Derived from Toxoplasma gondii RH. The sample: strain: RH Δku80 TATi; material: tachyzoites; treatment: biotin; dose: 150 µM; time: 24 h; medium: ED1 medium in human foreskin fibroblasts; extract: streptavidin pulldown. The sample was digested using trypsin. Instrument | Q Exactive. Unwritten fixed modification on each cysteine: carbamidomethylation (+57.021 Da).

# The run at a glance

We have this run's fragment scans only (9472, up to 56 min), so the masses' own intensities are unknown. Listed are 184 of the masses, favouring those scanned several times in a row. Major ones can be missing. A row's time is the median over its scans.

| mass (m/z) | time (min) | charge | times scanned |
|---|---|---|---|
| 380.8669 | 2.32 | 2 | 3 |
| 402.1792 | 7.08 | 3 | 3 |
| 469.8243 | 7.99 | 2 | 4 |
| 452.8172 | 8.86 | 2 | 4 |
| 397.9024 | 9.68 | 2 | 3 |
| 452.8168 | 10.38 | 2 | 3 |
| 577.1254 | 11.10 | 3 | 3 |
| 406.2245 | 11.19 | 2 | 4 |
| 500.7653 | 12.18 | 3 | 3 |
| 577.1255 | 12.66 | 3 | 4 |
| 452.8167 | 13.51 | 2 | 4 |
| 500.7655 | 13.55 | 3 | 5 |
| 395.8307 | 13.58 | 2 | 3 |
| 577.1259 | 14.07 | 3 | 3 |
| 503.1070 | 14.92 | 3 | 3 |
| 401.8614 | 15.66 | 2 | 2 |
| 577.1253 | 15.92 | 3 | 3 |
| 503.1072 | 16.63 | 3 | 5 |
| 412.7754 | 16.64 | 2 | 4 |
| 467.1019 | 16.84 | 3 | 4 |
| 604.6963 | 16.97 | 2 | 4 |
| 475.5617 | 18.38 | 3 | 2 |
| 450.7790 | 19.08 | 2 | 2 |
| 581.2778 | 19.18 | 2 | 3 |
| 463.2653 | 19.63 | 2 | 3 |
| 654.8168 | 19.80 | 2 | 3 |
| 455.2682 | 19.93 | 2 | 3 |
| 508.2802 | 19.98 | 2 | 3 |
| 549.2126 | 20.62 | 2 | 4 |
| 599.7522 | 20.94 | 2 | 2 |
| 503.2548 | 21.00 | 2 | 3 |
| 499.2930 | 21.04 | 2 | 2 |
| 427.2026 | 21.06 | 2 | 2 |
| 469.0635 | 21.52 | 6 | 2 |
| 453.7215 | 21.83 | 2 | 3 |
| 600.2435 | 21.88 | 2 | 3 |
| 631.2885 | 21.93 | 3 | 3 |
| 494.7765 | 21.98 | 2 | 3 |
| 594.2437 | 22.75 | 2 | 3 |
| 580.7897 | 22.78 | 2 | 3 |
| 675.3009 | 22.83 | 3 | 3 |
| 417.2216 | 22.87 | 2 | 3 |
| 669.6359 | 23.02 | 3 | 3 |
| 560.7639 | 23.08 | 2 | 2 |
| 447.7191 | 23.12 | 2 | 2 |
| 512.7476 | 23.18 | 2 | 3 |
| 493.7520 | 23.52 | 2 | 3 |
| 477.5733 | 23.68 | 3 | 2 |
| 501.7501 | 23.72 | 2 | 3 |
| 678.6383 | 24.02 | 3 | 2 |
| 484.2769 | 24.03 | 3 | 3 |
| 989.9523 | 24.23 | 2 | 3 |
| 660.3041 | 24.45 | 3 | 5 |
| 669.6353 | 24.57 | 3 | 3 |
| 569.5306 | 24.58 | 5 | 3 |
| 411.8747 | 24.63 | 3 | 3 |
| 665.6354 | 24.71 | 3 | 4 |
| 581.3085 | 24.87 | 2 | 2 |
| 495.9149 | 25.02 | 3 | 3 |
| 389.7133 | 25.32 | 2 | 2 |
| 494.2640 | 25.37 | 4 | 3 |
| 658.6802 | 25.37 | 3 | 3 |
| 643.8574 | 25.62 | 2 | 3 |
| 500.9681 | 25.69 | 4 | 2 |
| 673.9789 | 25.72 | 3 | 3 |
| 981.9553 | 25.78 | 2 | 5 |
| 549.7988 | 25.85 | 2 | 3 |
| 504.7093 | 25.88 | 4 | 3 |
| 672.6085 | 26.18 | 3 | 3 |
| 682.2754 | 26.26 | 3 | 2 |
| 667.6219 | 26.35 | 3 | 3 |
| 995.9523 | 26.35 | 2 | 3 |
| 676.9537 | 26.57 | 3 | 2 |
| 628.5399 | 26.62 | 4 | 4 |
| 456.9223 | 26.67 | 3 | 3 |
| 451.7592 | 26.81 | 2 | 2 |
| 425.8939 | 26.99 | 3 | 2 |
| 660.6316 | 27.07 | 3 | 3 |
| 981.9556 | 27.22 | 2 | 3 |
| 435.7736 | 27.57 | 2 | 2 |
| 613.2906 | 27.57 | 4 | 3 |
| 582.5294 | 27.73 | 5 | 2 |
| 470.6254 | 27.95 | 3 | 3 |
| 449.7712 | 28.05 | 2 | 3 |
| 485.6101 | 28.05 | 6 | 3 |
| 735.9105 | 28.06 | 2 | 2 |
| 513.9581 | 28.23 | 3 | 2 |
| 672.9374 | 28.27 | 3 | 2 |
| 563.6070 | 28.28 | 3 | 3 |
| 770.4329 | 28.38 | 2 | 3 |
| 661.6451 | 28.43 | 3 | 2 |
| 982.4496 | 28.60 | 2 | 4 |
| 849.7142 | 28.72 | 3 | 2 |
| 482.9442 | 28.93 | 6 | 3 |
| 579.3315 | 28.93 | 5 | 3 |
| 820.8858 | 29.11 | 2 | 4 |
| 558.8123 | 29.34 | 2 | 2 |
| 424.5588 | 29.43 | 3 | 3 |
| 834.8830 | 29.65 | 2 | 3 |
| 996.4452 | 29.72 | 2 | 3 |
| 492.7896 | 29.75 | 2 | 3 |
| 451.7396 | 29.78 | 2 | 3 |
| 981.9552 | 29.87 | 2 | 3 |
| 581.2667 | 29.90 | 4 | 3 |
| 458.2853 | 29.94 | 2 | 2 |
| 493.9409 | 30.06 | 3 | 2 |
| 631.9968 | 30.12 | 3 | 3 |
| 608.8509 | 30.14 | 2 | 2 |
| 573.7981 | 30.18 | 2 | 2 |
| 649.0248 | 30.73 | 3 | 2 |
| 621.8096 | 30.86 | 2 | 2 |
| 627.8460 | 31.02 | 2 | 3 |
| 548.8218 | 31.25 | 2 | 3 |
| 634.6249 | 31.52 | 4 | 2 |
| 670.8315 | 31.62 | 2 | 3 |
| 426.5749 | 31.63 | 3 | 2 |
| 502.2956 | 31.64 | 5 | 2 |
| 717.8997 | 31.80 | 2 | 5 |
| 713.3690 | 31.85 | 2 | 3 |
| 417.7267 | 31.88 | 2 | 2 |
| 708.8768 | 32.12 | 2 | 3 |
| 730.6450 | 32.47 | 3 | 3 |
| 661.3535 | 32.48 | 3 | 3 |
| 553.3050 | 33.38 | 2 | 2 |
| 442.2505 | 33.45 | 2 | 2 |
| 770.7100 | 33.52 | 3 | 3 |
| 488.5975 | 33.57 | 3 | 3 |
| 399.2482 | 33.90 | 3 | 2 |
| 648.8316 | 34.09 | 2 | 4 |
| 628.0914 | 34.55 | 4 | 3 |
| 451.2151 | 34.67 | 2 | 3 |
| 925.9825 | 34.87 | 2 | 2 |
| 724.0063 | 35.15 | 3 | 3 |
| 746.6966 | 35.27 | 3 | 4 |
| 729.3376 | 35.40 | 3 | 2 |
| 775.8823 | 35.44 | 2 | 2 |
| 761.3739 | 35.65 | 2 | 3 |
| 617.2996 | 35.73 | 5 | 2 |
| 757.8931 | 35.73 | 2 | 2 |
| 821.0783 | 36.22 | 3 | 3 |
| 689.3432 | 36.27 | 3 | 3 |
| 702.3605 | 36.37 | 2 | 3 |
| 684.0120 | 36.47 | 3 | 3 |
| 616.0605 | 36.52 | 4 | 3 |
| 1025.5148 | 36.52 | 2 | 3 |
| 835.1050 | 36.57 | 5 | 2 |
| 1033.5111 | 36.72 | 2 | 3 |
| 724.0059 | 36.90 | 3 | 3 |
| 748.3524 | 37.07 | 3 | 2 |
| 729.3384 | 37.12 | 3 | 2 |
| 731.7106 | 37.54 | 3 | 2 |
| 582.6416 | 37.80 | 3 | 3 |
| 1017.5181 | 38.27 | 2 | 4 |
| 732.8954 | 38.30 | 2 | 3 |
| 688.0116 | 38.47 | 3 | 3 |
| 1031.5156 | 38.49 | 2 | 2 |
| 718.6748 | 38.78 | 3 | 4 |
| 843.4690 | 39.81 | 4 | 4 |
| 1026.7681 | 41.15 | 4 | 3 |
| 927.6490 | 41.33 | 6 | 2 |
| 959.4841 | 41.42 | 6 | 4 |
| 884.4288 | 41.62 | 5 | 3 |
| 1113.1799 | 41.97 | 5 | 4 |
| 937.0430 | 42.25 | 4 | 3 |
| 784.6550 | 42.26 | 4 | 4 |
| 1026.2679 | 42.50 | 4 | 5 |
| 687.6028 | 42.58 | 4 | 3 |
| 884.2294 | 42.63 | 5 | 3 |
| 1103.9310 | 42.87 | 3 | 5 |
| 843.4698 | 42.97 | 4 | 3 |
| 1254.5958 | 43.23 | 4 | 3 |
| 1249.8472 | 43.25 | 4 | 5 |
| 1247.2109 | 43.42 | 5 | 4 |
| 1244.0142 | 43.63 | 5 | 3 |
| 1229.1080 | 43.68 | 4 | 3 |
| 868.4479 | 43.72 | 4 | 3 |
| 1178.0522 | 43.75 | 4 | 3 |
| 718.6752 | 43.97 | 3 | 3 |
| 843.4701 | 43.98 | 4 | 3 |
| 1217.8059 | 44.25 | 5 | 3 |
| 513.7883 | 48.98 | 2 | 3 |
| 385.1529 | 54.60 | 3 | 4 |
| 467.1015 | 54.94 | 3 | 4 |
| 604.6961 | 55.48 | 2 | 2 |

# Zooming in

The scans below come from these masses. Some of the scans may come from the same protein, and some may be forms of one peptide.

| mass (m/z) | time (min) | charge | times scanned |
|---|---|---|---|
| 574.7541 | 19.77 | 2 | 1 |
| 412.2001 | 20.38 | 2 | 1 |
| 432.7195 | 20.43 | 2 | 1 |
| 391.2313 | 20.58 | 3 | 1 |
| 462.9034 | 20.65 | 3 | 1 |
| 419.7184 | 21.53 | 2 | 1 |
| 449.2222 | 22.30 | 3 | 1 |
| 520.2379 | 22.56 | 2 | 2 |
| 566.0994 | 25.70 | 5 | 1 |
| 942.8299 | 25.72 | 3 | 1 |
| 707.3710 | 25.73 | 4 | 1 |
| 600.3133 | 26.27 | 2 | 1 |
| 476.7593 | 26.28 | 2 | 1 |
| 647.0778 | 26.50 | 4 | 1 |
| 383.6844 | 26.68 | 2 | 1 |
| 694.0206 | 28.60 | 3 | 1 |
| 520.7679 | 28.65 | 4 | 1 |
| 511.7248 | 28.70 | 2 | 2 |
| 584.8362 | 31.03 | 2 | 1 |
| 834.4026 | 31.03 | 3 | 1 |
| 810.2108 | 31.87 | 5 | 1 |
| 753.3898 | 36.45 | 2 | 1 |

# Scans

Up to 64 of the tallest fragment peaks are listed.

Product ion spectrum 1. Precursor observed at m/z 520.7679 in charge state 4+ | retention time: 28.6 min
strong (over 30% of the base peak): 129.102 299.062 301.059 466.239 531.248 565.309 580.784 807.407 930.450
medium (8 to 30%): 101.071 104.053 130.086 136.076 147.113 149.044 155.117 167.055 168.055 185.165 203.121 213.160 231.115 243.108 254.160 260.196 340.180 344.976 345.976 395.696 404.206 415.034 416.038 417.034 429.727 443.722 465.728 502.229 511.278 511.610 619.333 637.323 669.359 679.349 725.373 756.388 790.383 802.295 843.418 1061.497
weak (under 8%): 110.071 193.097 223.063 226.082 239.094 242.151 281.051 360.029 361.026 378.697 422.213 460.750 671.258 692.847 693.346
Ions assigned: y1 +K 147.113, y2 +L 260.196, y5 +TEE 619.333, y6 +H 756.388, y6^2 378.697, y7 +S 843.418, y7^2 422.213, y8 +S 930.450, y8^2 465.728, y9 +M 1061.497, y9^2 531.248, y10^2 +V 580.784, y11^2 +L 637.323, b2 +RP 254.160, b4 +PD 466.239, b5 +V 565.309, b6 +N 679.349, b6^2 340.180, b7 +Q 807.407, b7^2 404.206, b8^2 +L 460.750, y1-H2O 129.102, y1-NH3 130.086, y12-NH3^2 692.847, b7-NH3 790.383, b7-NH3^2 395.696, int(LV-CO) 185.165, int(VM-CO) 203.121, int(LV) 213.160, int(VM) 231.115, int(QL) 242.151, int(NQ) 243.108, immonium Q 101.071, immonium M 104.053, immonium H 110.071, y12-NH3^2 M+1 693.346
Match: RPPDVNQLVMSSHTEELK, probability 0.99

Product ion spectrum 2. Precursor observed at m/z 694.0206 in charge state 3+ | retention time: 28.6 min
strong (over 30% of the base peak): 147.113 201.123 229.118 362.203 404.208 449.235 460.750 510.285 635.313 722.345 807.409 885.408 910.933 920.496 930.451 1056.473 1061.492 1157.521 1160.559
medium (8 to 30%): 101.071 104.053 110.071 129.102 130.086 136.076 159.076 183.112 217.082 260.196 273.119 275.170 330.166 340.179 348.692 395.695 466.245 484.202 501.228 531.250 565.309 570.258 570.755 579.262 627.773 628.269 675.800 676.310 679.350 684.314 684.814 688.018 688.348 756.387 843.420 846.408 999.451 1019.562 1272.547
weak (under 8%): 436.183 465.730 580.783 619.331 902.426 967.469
Same neutral mass as scan 1, in a different charge state and at about the same time. Recurring here: that scan's y5, y6, y7, y8, y8^2, y9, y9^2 and y10^2.
Ions assigned: y1 +K 147.113, y2 +L 260.196, y5 +TEE 619.331, y6 +H 756.387, y7 +S 843.420, y8 +S 930.451, y8^2 465.730, y9 +M 1061.492, y9^2 531.250, y10 +V 1160.559, y10^2 580.783, b4 466.245, b5 +V 565.309, b6 +N 679.350, b6^2 340.179, b7 +Q 807.409, b7^2 404.208, b8 +L 920.496, b8^2 460.750, b9 +V 1019.562, b9^2 510.285, b15^2 846.408, b16^2 +E 910.933, b17^2 +L 967.469, y1-H2O 129.102, y1-NH3 130.086, b7-NH3^2 395.695, b16-NH3^2 902.426, precursor-H2O^3 688.018, precursor-NH3^3 688.348, immonium Q 101.071, immonium M 104.053, immonium H 110.071
Match: RPPDVNQLVMSSHTEELK, probability 0.99
Probable second peptide in the scan: LDTGNYSWSSQK, 2+, precursor 693.32. Ions: b2 229.118, y2 275.170, b3 330.166, y3 362.203, y4 449.235, b5 501.228, y5 635.313, y6 722.345, y7 885.408, y8 999.451, y9 1056.473, y10 1157.521, y11 1272.547

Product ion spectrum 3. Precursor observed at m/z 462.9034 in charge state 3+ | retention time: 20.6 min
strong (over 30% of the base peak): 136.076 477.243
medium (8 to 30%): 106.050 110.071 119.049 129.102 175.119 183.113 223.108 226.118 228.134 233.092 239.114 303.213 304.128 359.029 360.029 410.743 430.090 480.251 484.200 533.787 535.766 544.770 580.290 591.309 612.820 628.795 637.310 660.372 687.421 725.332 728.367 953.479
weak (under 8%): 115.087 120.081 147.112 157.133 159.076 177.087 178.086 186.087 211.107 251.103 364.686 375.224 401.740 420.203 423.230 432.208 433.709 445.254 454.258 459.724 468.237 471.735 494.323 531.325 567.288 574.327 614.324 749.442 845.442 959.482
Ions assigned: y1 +R 175.119, y2 +K 303.213, y4 +ID 531.325, y5 +E 660.372, y7 +GQ 845.442, y7^2 423.230, y8 +N 959.482, y8^2 480.251, y9^2 +E 544.770, y10^2 +A 580.290, y11^2 +N 637.310, b2 +LN 228.134, y8-NH3^2 471.735, y9-H2O^2 535.766, y11-NH3^2 628.795, b2-NH3 211.107
Match: LNAENGQEIDKR, probability 0.99

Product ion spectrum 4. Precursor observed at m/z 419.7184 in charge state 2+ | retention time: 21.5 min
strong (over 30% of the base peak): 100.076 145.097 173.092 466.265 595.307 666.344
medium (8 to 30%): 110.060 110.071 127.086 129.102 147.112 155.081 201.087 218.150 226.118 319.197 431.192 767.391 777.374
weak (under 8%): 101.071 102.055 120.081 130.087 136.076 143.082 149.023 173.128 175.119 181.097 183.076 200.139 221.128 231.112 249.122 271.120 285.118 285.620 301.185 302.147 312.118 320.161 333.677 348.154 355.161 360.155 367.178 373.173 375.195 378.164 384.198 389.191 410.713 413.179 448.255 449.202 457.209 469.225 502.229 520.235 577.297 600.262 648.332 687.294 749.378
Ions assigned: y1 +K 147.112, y2 +A 218.150, y3 +T 319.197, y4 +F 466.265, y5 +E 595.307, y6 +A 666.344, y6^2 333.677, y7 +T 767.391, y7^2 384.198, b2 +AT 173.092, b4 +AE 373.173, b5 +F 520.235, y1-H2O 129.102, y1-NH3 130.087, y2-H2O 200.139, y3-H2O 301.185, y4-H2O 448.255, y5-H2O 577.297, y6-H2O 648.332, y7-H2O 749.378, y7-H2O^2 375.195, b2-H2O 155.081, b3-H2O 226.118, b4-H2O 355.161, b5-H2O 502.229, a2 145.097, precursor-H2O^2 410.713, int(AE-H2O) 183.076, int(AE) 201.087, int(FT-CO) 221.128, int(FT-H2O) 231.112, int(FT) 249.122, int(FTA-H2O) 302.147, int(FTA) 320.161, int(AEF) 348.154, int(EFT-H2O) 360.155, int(EFT) 378.164, int(TAEF) 449.202, immonium E 102.055, immonium F 120.081
Match: ATAEFTAK, probability 0.99

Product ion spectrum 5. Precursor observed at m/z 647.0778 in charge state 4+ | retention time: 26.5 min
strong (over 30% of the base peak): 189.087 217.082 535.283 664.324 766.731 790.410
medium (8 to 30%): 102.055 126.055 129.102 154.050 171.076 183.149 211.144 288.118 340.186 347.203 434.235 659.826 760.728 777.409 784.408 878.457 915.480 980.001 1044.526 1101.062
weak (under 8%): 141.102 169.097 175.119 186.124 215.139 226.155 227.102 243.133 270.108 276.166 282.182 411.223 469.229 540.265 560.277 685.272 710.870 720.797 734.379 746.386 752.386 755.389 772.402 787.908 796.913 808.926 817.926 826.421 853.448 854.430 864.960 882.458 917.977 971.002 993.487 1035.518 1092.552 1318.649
Ions assigned: y1 +R 175.119, y2 +T 276.166, y3 +A 347.203, y4 +S 434.235, y5 +T 535.283, y6 +E 664.324, y7 +L 777.409, y8 +T 878.457, y9 +D 993.487, y10 +V 1092.552, y12 +PE 1318.649, y12^2 659.826, y14^2 +PK 772.402, y16^2 +GK 864.960, y17^2 +T 915.480, y18^2 +E 980.001, y19^2 +E 1044.526, y20^2 +L 1101.062, y20^3 734.379, y21^3 +P 766.731, y22^3 +A 790.410, b2 +SE 217.082, b3 +A 288.118, b15^2 796.913, b16^2 +D 854.430, y18-H2O^2 971.002, y19-H2O^2 1035.518, b3-H2O 270.108, b15-H2O^2 787.908, a2 189.087, int(AP-CO) 141.102, int(AP) 169.097, int(PL-CO) 183.149, int(GK) 186.124, int(PL) 211.144, int(TL) 215.139, int(KP) 226.155, int(PE) 227.102, int(LE) 243.133, int(APL) 282.182, int(PLE) 340.186, int(EAPL) 411.223, int(PLEE) 469.229, immonium E 102.055
Match: SEAPLEETGKPKPEVDTLETSATR, probability 0.99

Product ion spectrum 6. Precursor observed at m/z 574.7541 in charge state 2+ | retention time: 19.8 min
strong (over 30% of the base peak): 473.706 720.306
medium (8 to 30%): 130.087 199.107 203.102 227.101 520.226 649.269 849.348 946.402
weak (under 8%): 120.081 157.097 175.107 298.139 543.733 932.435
Ions assigned: y4 520.226, y5 +E 649.269, y6 +A 720.306, y7 +E 849.348, y8 +P 946.402, y8^2 473.706, b2 +TT 203.102, a2 175.107, int(TP) 199.107, int(PE) 227.101, int(PEA) 298.139
Match: TTPEAEANCR, probability 0.99

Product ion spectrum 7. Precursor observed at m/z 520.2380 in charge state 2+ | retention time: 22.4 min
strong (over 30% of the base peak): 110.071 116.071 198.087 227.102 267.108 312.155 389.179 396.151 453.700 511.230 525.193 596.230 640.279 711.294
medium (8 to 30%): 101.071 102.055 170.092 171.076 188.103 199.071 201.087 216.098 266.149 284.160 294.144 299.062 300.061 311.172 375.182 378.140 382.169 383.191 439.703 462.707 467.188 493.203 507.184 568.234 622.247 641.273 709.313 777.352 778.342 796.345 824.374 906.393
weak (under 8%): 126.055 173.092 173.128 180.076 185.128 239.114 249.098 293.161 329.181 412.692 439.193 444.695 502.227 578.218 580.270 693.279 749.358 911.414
Ions assigned: y1 +P 116.071, y3 +HE 382.169, y6 +AEE 711.294, y7 +I 824.374, y7^2 412.692, y8 +S 911.414, b2 +QS 216.098, b3 +I 329.181, b8^2 462.707, y2-H2O 227.102, y4-H2O 493.203, y5-H2O 622.247, y6-H2O 693.279, b2-H2O 198.087, b2-NH3 199.071, b3-H2O 311.172, b3-NH3 312.155, b4-NH3 383.191, b6-NH3 641.273, b7-H2O 777.352, b7-NH3 778.342, b7-H2O^2 389.179, b8-H2O 906.393, b8-H2O^2 453.700, a1 101.071, a2 188.103, precursor-H2O^2 511.230, int(AE-CO) 173.092, int(IA) 185.128, int(AE) 201.087, int(EH-CO) 239.114, int(EH-H2O) 249.098, int(EH) 267.108, int(EEH-H2O) 378.140, int(EEH) 396.151, int(AEEH) 467.188, int(EEHE) 525.193, immonium E 102.055, immonium H 110.071
Match: QSIAEEHEP, probability 0.95

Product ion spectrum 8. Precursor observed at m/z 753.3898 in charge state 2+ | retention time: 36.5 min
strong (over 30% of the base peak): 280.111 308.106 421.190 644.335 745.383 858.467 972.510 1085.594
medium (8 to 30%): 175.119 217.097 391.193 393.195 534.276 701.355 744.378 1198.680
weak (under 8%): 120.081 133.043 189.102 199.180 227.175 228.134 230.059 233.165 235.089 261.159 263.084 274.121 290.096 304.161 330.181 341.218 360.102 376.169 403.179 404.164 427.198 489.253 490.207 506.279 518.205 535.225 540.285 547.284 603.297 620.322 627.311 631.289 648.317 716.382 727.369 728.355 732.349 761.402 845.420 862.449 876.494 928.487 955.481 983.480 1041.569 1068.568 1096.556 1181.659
Ions assigned: y1 +R 175.119, y2 +E 304.161, y3 +S 391.193, y5 +GV 547.284, y6 +P 644.335, y7 +T 745.383, y8 +I 858.467, y9 +N 972.510, y10 +L 1085.594, y11 +I 1198.680, b2 +CF 308.106, b3 +I 421.190, b4 +L 534.276, b5 +N 648.317, b6 +I 761.402, b7 +T 862.449, y6-NH3 627.311, y7-H2O 727.369, y7-NH3 728.355, y9-NH3 955.481, y10-NH3 1068.568, y11-NH3 1181.659, b2-H2O 290.096, b3-H2O 403.179, b5-NH3 631.289, b7-NH3 845.420, a1 133.043, a2 280.111, a3 393.195, a4 506.279, a5 620.322, int(IL-CO) 199.180, int(IL) 227.175, int(LN) 228.134, int(FI-CO) 233.165, int(FI) 261.159, int(ILN) 341.218, immonium F 120.081
Match: CFILNITPGVSER, probability 0.99

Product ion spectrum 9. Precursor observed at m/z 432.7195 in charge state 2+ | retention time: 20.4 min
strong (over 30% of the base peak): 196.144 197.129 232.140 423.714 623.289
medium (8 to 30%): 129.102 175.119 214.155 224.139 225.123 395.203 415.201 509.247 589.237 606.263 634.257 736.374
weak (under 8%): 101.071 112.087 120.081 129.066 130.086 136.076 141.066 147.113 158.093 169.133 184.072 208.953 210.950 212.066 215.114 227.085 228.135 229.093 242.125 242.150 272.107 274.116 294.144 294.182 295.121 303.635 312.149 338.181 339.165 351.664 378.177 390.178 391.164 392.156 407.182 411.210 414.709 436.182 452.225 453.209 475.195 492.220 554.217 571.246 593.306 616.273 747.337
Ions assigned: y1 +R 175.119, y2 +G 232.140, y3 +Y 395.203, y4 +N 509.247, y5 +N 623.289, y5^2 312.149, y6 +L 736.374, b2 +QL 242.150, y1-NH3 158.093, y2-NH3 215.114, y3-NH3 378.177, y4-NH3 492.220, y5-NH3 606.263, y5-NH3^2 303.635, b2-H2O 224.139, b2-NH3 225.123, b3-H2O 338.181, b3-NH3 339.165, b4-H2O 452.225, b4-NH3 453.209, b5-NH3 616.273, a1 101.071, a2 214.155, precursor-H2O^2 423.714, int(LN) 228.135, int(NN) 229.093, int(NNY) 392.156, immonium R-NH3 112.087, immonium Y 136.076
Match: QLNNYGR, probability 0.99

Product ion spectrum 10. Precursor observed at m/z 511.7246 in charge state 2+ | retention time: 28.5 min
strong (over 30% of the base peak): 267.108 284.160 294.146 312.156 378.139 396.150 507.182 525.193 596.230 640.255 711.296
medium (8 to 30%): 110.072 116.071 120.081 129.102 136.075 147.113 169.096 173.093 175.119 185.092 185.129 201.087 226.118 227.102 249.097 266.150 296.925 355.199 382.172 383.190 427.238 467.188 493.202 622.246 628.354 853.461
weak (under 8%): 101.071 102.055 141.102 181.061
Compared with scan 7, the neutral mass is about 17.03 Da lighter. Shared peaks include scan 7's y1, y3 and y6. Shifted by that mass: scan 7's b3 to 312.156.
Ions assigned: y1 +P 116.071, y3 +HE 382.172, y5 +EE 640.255, y6 +A 711.296, b3 +[Gln->pyro-Glu]-QSI 312.156, b4 +A 383.190, y2-H2O 227.102, y4-H2O 493.202, y5-H2O 622.246, b2-H2O 181.061, b3-H2O 294.146, a3 284.160, a4 355.199, int(EEH-H2O) 378.139, int(EEH) 396.150, int(AEEH) 467.188, int(EEHE) 525.193, immonium Q 101.071, immonium E 102.055, immonium H 110.072
Match: [Gln->pyro-Glu]-QSIAEEHEP, probability 0.99

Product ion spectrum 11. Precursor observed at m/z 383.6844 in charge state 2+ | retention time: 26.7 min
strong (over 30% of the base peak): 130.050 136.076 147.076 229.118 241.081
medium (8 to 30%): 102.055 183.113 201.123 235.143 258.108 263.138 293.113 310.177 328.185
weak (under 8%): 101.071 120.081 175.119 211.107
Ions assigned: no ion series assigned
Match: none found

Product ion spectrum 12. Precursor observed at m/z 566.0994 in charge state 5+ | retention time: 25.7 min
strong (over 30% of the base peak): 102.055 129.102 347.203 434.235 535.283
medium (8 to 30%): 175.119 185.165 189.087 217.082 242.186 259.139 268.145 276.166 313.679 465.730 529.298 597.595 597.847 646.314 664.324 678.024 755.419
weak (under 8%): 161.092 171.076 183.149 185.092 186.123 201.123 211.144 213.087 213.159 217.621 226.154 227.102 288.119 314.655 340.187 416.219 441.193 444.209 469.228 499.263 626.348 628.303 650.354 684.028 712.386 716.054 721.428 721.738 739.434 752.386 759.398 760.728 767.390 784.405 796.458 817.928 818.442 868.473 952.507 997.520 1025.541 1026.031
Compared with scan 5, this peptide measures about 241.18 Da heavier. Recurring here: that scan's y1, y2, y3, y4, y5 and y6. Shifted by that mass: that scan's b3 to 529.298 (b5 here).
Ions assigned: y1 +R 175.119, y2 +T 276.166, y3 +A 347.203, y4 +S 434.235, y4^2 217.621, y5 +T 535.283, y5^2 268.145, y6 +E 664.324, b2 +LK 242.186, b5 +SEA 529.298, b6 +P 626.348, b6^2 313.679, b7 +L 739.434, b8 +E 868.473, b9 +E 997.520, b9^2 499.263, b19^2 1025.541, b19^3 684.028, y2-NH3 259.139, y6-H2O 646.314, y7-H2O 759.398, b7-H2O 721.428, int(TS-CO) 161.092, int(TS-H2O) 171.076, int(PL-CO) 183.149, int(GK) 186.123, int(TS) 189.087, int(PL) 211.144, int(SE) 217.082, int(KP) 226.154, int(PE) 227.102, int(SEA) 288.119, int(PLE) 340.187, int(PLEE) 469.228, immonium E 102.055
Match: LKSEAPLEETGKPKPEVDTLETSATR, probability 0.98

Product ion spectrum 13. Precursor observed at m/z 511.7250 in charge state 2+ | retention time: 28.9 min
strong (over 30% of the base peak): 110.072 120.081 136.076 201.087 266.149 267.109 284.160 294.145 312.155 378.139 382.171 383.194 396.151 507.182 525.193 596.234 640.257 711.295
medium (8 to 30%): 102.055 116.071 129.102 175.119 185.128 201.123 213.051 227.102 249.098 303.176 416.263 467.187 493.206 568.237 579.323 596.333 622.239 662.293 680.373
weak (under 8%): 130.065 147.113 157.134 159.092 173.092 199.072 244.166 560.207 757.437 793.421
Same precursor as scan 10 and at about the same time. Shared peaks include that scan's b3, b4, y1, y3, y5 and y6.
Ions assigned: y1 +P 116.071, y3 +HE 382.171, y5 +EE 640.257, y6 +A 711.295, b2 +[Gln->pyro-Glu]-QS 199.072, b3 +I 312.155, b4 +A 383.194, y2-H2O 227.102, y4-H2O 493.206, b3-H2O 294.145, a3 284.160, int(EEH-H2O) 378.139, int(EEH) 396.151, int(AEEH) 467.187, int(EEHE) 525.193, immonium E 102.055, immonium H 110.072
Match: [Gln->pyro-Glu]-QSIAEEHEP, probability 0.99

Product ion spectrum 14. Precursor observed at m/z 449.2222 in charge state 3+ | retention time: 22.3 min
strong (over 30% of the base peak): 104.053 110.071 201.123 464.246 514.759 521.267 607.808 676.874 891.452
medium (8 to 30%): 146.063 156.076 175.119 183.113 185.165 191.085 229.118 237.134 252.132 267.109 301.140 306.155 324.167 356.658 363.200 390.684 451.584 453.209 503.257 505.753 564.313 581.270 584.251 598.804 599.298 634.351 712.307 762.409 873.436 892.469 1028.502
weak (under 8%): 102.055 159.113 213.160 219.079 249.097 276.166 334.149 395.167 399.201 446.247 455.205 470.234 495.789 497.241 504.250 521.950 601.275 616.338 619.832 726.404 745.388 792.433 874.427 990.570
Ions assigned: y1 +R 175.119, y2 +T 276.166, y3 +S 363.200, y4 +T 464.246, y5 +G 521.267, y6 +L 634.351, y7 +Q 762.409, y8 +E 891.452, y9 +H 1028.502, y9^2 514.759, y11^2 +SV 607.808, b2 +MS 219.079, b4 +VH 455.205, b5 +E 584.251, b6 +Q 712.307, b6^2 356.658, y5-H2O 503.257, y5-H2O^2 252.132, y6-H2O 616.338, y7-NH3 745.388, y8-H2O 873.436, y8-NH3 874.427, y9-H2O^2 505.753, y11-H2O^2 598.804, y11-NH3^2 599.298, a2 191.085, int(VH) 237.134, int(HE-H2O) 249.097, int(HE) 267.109, int(SVH-H2O) 306.155, int(SVH) 324.167, int(HEQ) 395.167, int(SVHE) 453.209, immonium E 102.055, immonium M 104.053, immonium H 110.071
Match: MSVHEQLGTSTR, probability 0.99

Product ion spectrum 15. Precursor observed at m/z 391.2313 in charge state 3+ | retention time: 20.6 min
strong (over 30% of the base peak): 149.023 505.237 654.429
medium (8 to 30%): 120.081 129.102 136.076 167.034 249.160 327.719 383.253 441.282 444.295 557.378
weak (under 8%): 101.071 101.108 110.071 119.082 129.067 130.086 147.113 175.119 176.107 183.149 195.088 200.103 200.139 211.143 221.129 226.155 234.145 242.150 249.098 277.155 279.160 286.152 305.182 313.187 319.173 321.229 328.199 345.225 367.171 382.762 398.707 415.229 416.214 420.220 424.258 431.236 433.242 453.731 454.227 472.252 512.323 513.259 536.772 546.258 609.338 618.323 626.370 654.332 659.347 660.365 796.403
Ions assigned: y1 +K 147.113, y2 +S 234.145, y3 +A 305.182, y4 +Q 433.242, y6 +NI 660.365, b2 +KA 200.139, b3 +Q 328.199, b4 +L 441.282, b5 +A 512.323, b6 +N 626.370, y1-H2O 129.102, y1-NH3 130.086, y4-H2O 415.229, y4-NH3 416.214, b4-NH3 424.258, b6-NH3 609.338, a1 101.108, immonium Q 101.071
Match: KAQLANIQASK, probability 0.90
Probable second peptide in the scan: KPIVIGR, 2+, precursor 391.77. Ions: y1 175.119, b2 226.155, y3 345.225, y4 444.295, y5 557.378, y6 654.429

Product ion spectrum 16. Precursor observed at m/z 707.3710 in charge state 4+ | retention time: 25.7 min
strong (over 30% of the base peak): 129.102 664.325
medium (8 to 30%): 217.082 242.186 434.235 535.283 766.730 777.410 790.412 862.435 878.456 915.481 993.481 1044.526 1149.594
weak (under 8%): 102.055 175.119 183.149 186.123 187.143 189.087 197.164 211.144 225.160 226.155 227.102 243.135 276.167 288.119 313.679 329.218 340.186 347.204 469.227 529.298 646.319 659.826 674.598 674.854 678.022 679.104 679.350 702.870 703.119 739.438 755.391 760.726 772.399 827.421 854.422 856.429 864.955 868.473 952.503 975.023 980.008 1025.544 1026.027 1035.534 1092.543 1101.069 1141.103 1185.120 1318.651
Same neutral mass as scan 12, in a different charge state and at about the same time. The peaks in common include scan 12's b8, b19^2, y1, y2, y3, y4, y5 and y6.
Ions assigned: y1 +R 175.119, y2 +T 276.167, y3 +A 347.204, y4 +S 434.235, y5 +T 535.283, y6 +E 664.325, y7 +L 777.410, y8 +T 878.456, y9 +D 993.481, y10 +V 1092.543, y12 +PE 1318.651, y12^2 659.826, y14^2 +PK 772.399, y16^2 +GK 864.955, y17^2 +T 915.481, y18^2 +E 980.008, y19^2 +E 1044.526, y20^2 +L 1101.069, y21^2 +P 1149.594, y21^3 766.730, y22^2 +A 1185.120, y22^3 790.412, y24^3 +SE 862.435, y25^4 +K 679.104, b2 +LK 242.186, b3 +S 329.218, b5 +EA 529.298, b6^2 +P 313.679, b7 +L 739.438, b8 +E 868.473, b18^2 975.023, b19^2 +T 1025.544, b23^3 827.421, y6-H2O 646.319, b2-NH3 225.160, precursor-H2O^4 702.870, precursor-NH3^4 703.119, int(PL-CO) 183.149, int(GK) 186.123, int(TS) 189.087, int(PL) 211.144, int(SE) 217.082, int(KP) 226.155, int(PE) 227.102, int(LE) 243.135, int(SEA) 288.119, int(PLE) 340.186, int(PLEE) 469.227, immonium E 102.055, y25^4 M+1 679.350
Match: LKSEAPLEETGKPKPEVDTLETSATR, probability 0.99

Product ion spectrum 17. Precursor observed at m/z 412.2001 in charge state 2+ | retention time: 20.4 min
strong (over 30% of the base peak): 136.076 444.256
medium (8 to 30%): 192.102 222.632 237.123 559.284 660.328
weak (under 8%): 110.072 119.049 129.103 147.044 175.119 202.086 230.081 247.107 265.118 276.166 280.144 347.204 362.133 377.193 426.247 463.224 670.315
Ions assigned: y1 +R 175.119, y2 +T 276.166, y3 +A 347.204, y4 +P 444.256, y4^2 222.632, y5 +D 559.284, y5^2 280.144, y6 +T 660.328, b2 +YT 265.118, y4-H2O 426.247, b2-H2O 247.107, b3-H2O 362.133, a2 237.123, immonium Y 136.076
Match: YTDPATR, probability 0.99

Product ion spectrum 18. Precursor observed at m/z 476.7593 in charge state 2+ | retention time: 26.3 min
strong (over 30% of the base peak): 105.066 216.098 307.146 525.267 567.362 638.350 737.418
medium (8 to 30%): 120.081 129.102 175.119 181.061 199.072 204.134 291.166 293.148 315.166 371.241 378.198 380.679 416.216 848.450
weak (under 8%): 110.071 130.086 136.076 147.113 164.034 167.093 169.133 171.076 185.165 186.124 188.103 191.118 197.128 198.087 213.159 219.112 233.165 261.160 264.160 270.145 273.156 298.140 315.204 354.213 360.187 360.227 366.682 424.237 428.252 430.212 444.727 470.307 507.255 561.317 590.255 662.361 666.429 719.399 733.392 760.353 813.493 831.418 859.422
Ions assigned: y1 +K 147.113, y2 +G 204.134, y3 +S 291.166, y4 +S 378.198, y5 +F 525.267, y6 +L 638.350, y7 +V 737.418, b2 +SQ 216.098, b3 +V 315.166, b4 +L 428.252, y1-H2O 129.102, y1-NH3 130.086, y2-H2O 186.124, y3-H2O 273.156, y4-H2O 360.187, y5-H2O 507.255, y8-NH3 848.450, y8-H2O^2 424.237, b2-H2O 198.087, b2-NH3 199.072, b3-NH3 298.140, a2 188.103, int(VL-CO) 185.165, int(VL) 213.159, int(LF-CO) 233.165, int(LF) 261.160, int(VLF) 360.227, immonium F 120.081
Match: SQVLFSSGK, probability 0.99

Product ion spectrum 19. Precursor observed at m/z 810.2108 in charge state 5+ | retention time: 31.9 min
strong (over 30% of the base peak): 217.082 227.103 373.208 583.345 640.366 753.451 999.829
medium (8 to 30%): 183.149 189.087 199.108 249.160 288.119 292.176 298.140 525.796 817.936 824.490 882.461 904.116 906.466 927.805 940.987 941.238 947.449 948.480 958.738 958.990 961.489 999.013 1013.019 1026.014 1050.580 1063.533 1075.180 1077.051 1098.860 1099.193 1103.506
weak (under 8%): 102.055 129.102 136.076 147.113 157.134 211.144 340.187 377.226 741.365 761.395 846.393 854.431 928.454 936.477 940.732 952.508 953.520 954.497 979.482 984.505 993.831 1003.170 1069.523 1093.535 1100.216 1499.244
Compared with scan 5, this peptide measures about 1461.74 Da heavier. Recurring here: scan 5's b2, b3 and b16^2.
Ions assigned: y1 +K 147.113, y3 +PE 373.208, y5 +PL 583.345, y5^2 292.176, y6 +G 640.366, y7 +L 753.451, y7^2 377.226, y8 +A 824.490, y9 +E 953.520, y10 +P 1050.580, y10^2 525.796, y18^2 948.480, y19^2 +T 999.013, y20^2 +E 1063.533, b2 +SE 217.082, b3 +A 288.119, b16^2 854.431, b18^2 +TL 961.489, b19^2 +E 1026.014, b26^3 927.805, b28^2 +TD 1499.244, b28^3 999.829, b30^3 +PE 1075.180, b31^3 +A 1098.860, y1-H2O 129.102, a2 189.087, int(PL-CO) 183.149, int(PE-CO) 199.108, int(PL) 211.144, int(PE) 227.103, int(EAP) 298.140, int(PLE) 340.187, immonium E 102.055, b31^3 M+1 1099.193
Match: SEAPLEETGKPKPEVDTLETSATRVDTDPEALGPLPEK, probability 0.90

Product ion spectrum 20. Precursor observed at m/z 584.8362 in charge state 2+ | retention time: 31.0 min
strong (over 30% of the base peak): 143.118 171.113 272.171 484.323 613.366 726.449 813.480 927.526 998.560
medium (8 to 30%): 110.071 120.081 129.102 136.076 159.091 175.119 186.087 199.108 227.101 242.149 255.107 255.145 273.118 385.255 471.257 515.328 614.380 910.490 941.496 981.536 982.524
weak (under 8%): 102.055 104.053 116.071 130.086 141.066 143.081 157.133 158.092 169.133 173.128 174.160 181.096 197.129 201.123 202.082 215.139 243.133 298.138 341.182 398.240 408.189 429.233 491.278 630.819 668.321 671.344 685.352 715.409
Ions assigned: y1 +R 175.119, y2 +P 272.171, y3 +I 385.255, y4 +V 484.323, y5 +E 613.366, y6 +L 726.449, y7 +S 813.480, y8 +N 927.526, y9 +A 998.560, b2 +AV 171.113, b3 +A 242.149, b7 685.352, y1-NH3 158.092, y2-NH3 255.145, y7-H2O^2 398.240, y8-NH3 910.490, y9-NH3 981.536, b7-NH3 668.321, a2 143.118, int(SL-CO) 173.128, int(AN) 186.087, int(SL) 201.123, int(NS) 202.082, int(LE-CO) 215.139, int(LE) 243.133, int(ANS-H2O) 255.107, int(ANS) 273.118, int(SLEV) 429.233, immonium E 102.055
Match: AVANSLEVIPR, probability 0.99

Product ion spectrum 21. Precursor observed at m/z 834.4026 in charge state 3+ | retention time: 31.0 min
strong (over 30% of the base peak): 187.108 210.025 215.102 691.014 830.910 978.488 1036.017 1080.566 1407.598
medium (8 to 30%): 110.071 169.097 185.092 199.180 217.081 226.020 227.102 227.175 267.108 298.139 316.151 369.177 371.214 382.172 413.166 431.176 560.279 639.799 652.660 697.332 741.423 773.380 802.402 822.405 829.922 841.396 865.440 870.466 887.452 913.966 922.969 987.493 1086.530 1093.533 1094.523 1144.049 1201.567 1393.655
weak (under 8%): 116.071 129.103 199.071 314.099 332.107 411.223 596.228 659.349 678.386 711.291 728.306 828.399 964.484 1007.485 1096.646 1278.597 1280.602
Relative to scan 7, the neutral mass is about 1461.72 Da heavier. Recurring here: scan 7's y1, y3 and y6.
Ions assigned: y1 +P 116.071, y3 +HE 382.172, y6 +AEE 711.291, y12 1393.655, y12^2 697.332, y14^2 +PL 802.402, y15^2 +G 830.910, y16^2 +L 887.452, y17^2 +A 922.969, y18^2 +E 987.493, y19^2 +P 1036.017, y20^2 +D 1093.533, y21^2 +T 1144.049, y22^2 +D 1201.567, b2 +VD 215.102, b3 +T 316.151, b4 +D 431.176, b7 +PEA 728.306, b8 +L 841.396, y2-H2O 227.102, y11-H2O 1278.597, y11-H2O^2 639.799, y15-NH3^2 822.405, y17-H2O^2 913.966, y18-H2O^2 978.488, b3-H2O 298.139, b4-H2O 413.166, a2 187.108, precursor-H2O^3 828.399, int(DT-H2O) 199.071, int(DT) 217.081, int(EH) 267.108, int(DTD-H2O) 314.099, int(DTD) 332.107, int(PEAL) 411.223, immonium H 110.071
Match: VDTDPEALGPLPEKQSIAEEHEP, probability 0.99

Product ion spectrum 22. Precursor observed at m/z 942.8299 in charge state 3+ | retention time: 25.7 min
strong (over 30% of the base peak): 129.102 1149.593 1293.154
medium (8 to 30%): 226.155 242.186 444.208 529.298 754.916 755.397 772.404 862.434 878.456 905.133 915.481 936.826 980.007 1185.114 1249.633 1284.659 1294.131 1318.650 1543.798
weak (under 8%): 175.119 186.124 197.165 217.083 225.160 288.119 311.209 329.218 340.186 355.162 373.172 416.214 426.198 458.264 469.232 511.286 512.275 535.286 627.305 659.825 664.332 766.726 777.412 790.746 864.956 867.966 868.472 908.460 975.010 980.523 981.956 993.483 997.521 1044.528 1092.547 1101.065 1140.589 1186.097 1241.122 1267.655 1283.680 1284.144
The same neutral mass as scan 12, in a different charge state and at about the same time. Recurring here: that scan's b2, b5, b8, b9, y1, y5 and y6.
Ions assigned: y1 +R 175.119, y5 535.286, y6 +E 664.332, y7 +L 777.412, y8 +T 878.456, y9 +D 993.483, y10 +V 1092.547, y12 +PE 1318.650, y12^2 659.825, y14 +PK 1543.798, y14^2 772.404, y16^2 +GK 864.956, y17^2 +T 915.481, y18^2 +E 980.007, y19^2 +E 1044.528, y20^2 +L 1101.065, y21^2 +P 1149.593, y22^2 +A 1185.114, y23^2 +E 1249.633, y24^2 +S 1293.154, y24^3 862.434, y25^3 +K 905.133, b2 +LK 242.186, b3 +S 329.218, b4 +E 458.264, b5 +A 529.298, b8 +PLE 868.472, b9 +E 997.521, b12 +TGK 1283.680, b14^2 +PK 754.916, b16^2 +PE 867.966, b18^2 +VD 975.010, y21-H2O^2 1140.589, y23-NH3^2 1241.122, y24-H2O^2 1284.144, b2-NH3 225.160, b3-H2O 311.209, b5-H2O 511.286, b5-NH3 512.275, b24-NH3^2 1267.655, precursor-H2O^3 936.826, int(GK) 186.124, int(SE) 217.083, int(KP) 226.155, int(SEA) 288.119, int(PLE) 340.186, int(KSEA) 416.214, int(PLEE) 469.232
Match: LKSEAPLEETGKPKPEVDTLETSATR, probability 0.99

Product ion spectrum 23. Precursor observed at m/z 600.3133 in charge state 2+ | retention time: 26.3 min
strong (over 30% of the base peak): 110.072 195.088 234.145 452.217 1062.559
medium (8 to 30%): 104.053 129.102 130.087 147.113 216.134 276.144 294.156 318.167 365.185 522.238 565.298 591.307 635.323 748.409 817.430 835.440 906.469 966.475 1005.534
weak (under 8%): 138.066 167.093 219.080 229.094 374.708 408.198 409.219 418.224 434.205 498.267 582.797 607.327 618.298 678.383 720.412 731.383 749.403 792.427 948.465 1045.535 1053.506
Ions assigned: y1 +K 147.113, y2 +S 234.145, y3 +M 365.185, y4 +S 452.217, y5 +L 565.298, y6 +L 678.383, y7 +N 792.427, y8 +N 906.469, y9 +V 1005.534, y10 +G 1062.559, b2 +HG 195.088, b3 +V 294.156, b4 +N 408.198, b5 +N 522.238, b6 +L 635.323, b6^2 318.167, b7 +L 748.409, b7^2 374.708, b8 +S 835.440, b8^2 418.224, b9 +M 966.475, b10 +S 1053.506, y1-H2O 129.102, y1-NH3 130.087, y2-H2O 216.134, y4-H2O 434.205, y10-NH3 1045.535, b3-H2O 276.144, b6-NH3 618.298, b7-NH3 731.383, b8-H2O 817.430, b8-H2O^2 409.219, b9-H2O 948.465, a2 167.093, a6 607.327, a7 720.412, precursor-H2O^2 591.307, int(SM) 219.080, int(NN) 229.094, immonium M 104.053, immonium H 110.072
Match: HGVNNLLSMSK, probability 0.99

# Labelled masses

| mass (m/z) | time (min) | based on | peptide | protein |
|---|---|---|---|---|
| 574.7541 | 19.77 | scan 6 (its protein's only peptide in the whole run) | TTPEAEANCR | tRNA (guanine(37)-N1)-methyltransferase (A0A0F7UXA0) (rests on one peptide) |
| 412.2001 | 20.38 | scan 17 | YTDPATR | RRM domain-containing protein (B9PHI3) |
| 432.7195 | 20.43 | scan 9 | QLNNYGR | RRM domain-containing protein (B9PHI3) |
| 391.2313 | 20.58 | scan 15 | KAQLANIQASK | T-complex protein 1 subunit gamma (B9Q045) |
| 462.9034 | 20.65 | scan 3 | LNAENGQEIDKR | Importin-beta N-terminal domain-containing protein (A0A7J6JYZ1) |
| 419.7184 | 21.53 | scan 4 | ATAEFTAK | RRM domain-containing protein (B9PHI3) |
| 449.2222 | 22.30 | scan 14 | MSVHEQLGTSTR | Emp24/gp25L/p24 family protein (B9Q7B8) |
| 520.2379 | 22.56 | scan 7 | QSIAEEHEP | RRM domain-containing protein (B9PHI3) |
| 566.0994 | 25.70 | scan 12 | LKSEAPLEETGKPKPEVDTLETSATR | RRM domain-containing protein (B9PHI3) |
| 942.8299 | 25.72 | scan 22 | LKSEAPLEETGKPKPEVDTLETSATR | RRM domain-containing protein (B9PHI3) |
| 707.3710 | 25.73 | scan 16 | LKSEAPLEETGKPKPEVDTLETSATR | RRM domain-containing protein (B9PHI3) |
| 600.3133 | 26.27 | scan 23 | HGVNNLLSMSK | RRM domain-containing protein (B9PHI3) |
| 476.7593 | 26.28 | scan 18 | SQVLFSSGK | Emp24/gp25L/p24 family protein (B9Q7B8) |
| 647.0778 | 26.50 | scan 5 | SEAPLEETGKPKPEVDTLETSATR | RRM domain-containing protein (B9PHI3) |
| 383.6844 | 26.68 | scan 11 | unknown | - |
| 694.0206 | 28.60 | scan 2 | RPPDVNQLVMSSHTEELK | Emp24/gp25L/p24 family protein (B9Q7B8) |
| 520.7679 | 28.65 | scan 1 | RPPDVNQLVMSSHTEELK | Emp24/gp25L/p24 family protein (B9Q7B8) |
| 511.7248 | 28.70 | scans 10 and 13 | [Gln->pyro-Glu]-QSIAEEHEP | RRM domain-containing protein (B9PHI3) |
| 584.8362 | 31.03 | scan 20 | AVANSLEVIPR | T-complex protein 1 subunit gamma (B9Q045) |
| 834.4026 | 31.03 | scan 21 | VDTDPEALGPLPEKQSIAEEHEP | RRM domain-containing protein (B9PHI3) |
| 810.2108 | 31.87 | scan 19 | SEAPLEETGKPKPEVDTLETSATRVDTDPEALGPLPEK | RRM domain-containing protein (B9PHI3) |
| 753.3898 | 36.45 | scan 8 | CFILNITPGVSER | RRM domain-containing protein (B9PHI3) |

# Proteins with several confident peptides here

- Scans 1, 2, 14 and 18: 3 peptides of Emp24/gp25L/p24 family protein (BN1205_059970, B9Q7B8). These scans cover residues 112-120, 172-189 and 213-224 of its 259 residues.
- Scans 4, 5, 7, 8, 9, 10, 12, 13, 16, 17, 19, 21, 22 and 23: 10 peptides of RRM domain-containing protein (BN1205_025340, B9PHI3). These scans cover residues 16-35, 40-46, 71-81 and 86-142 of its 142 residues.
- Scans 15 and 20: 2 peptides of T-complex protein 1 subunit gamma (BN1205_043850, B9Q045). These scans cover residues 22-32 and 442-452 of its 556 residues.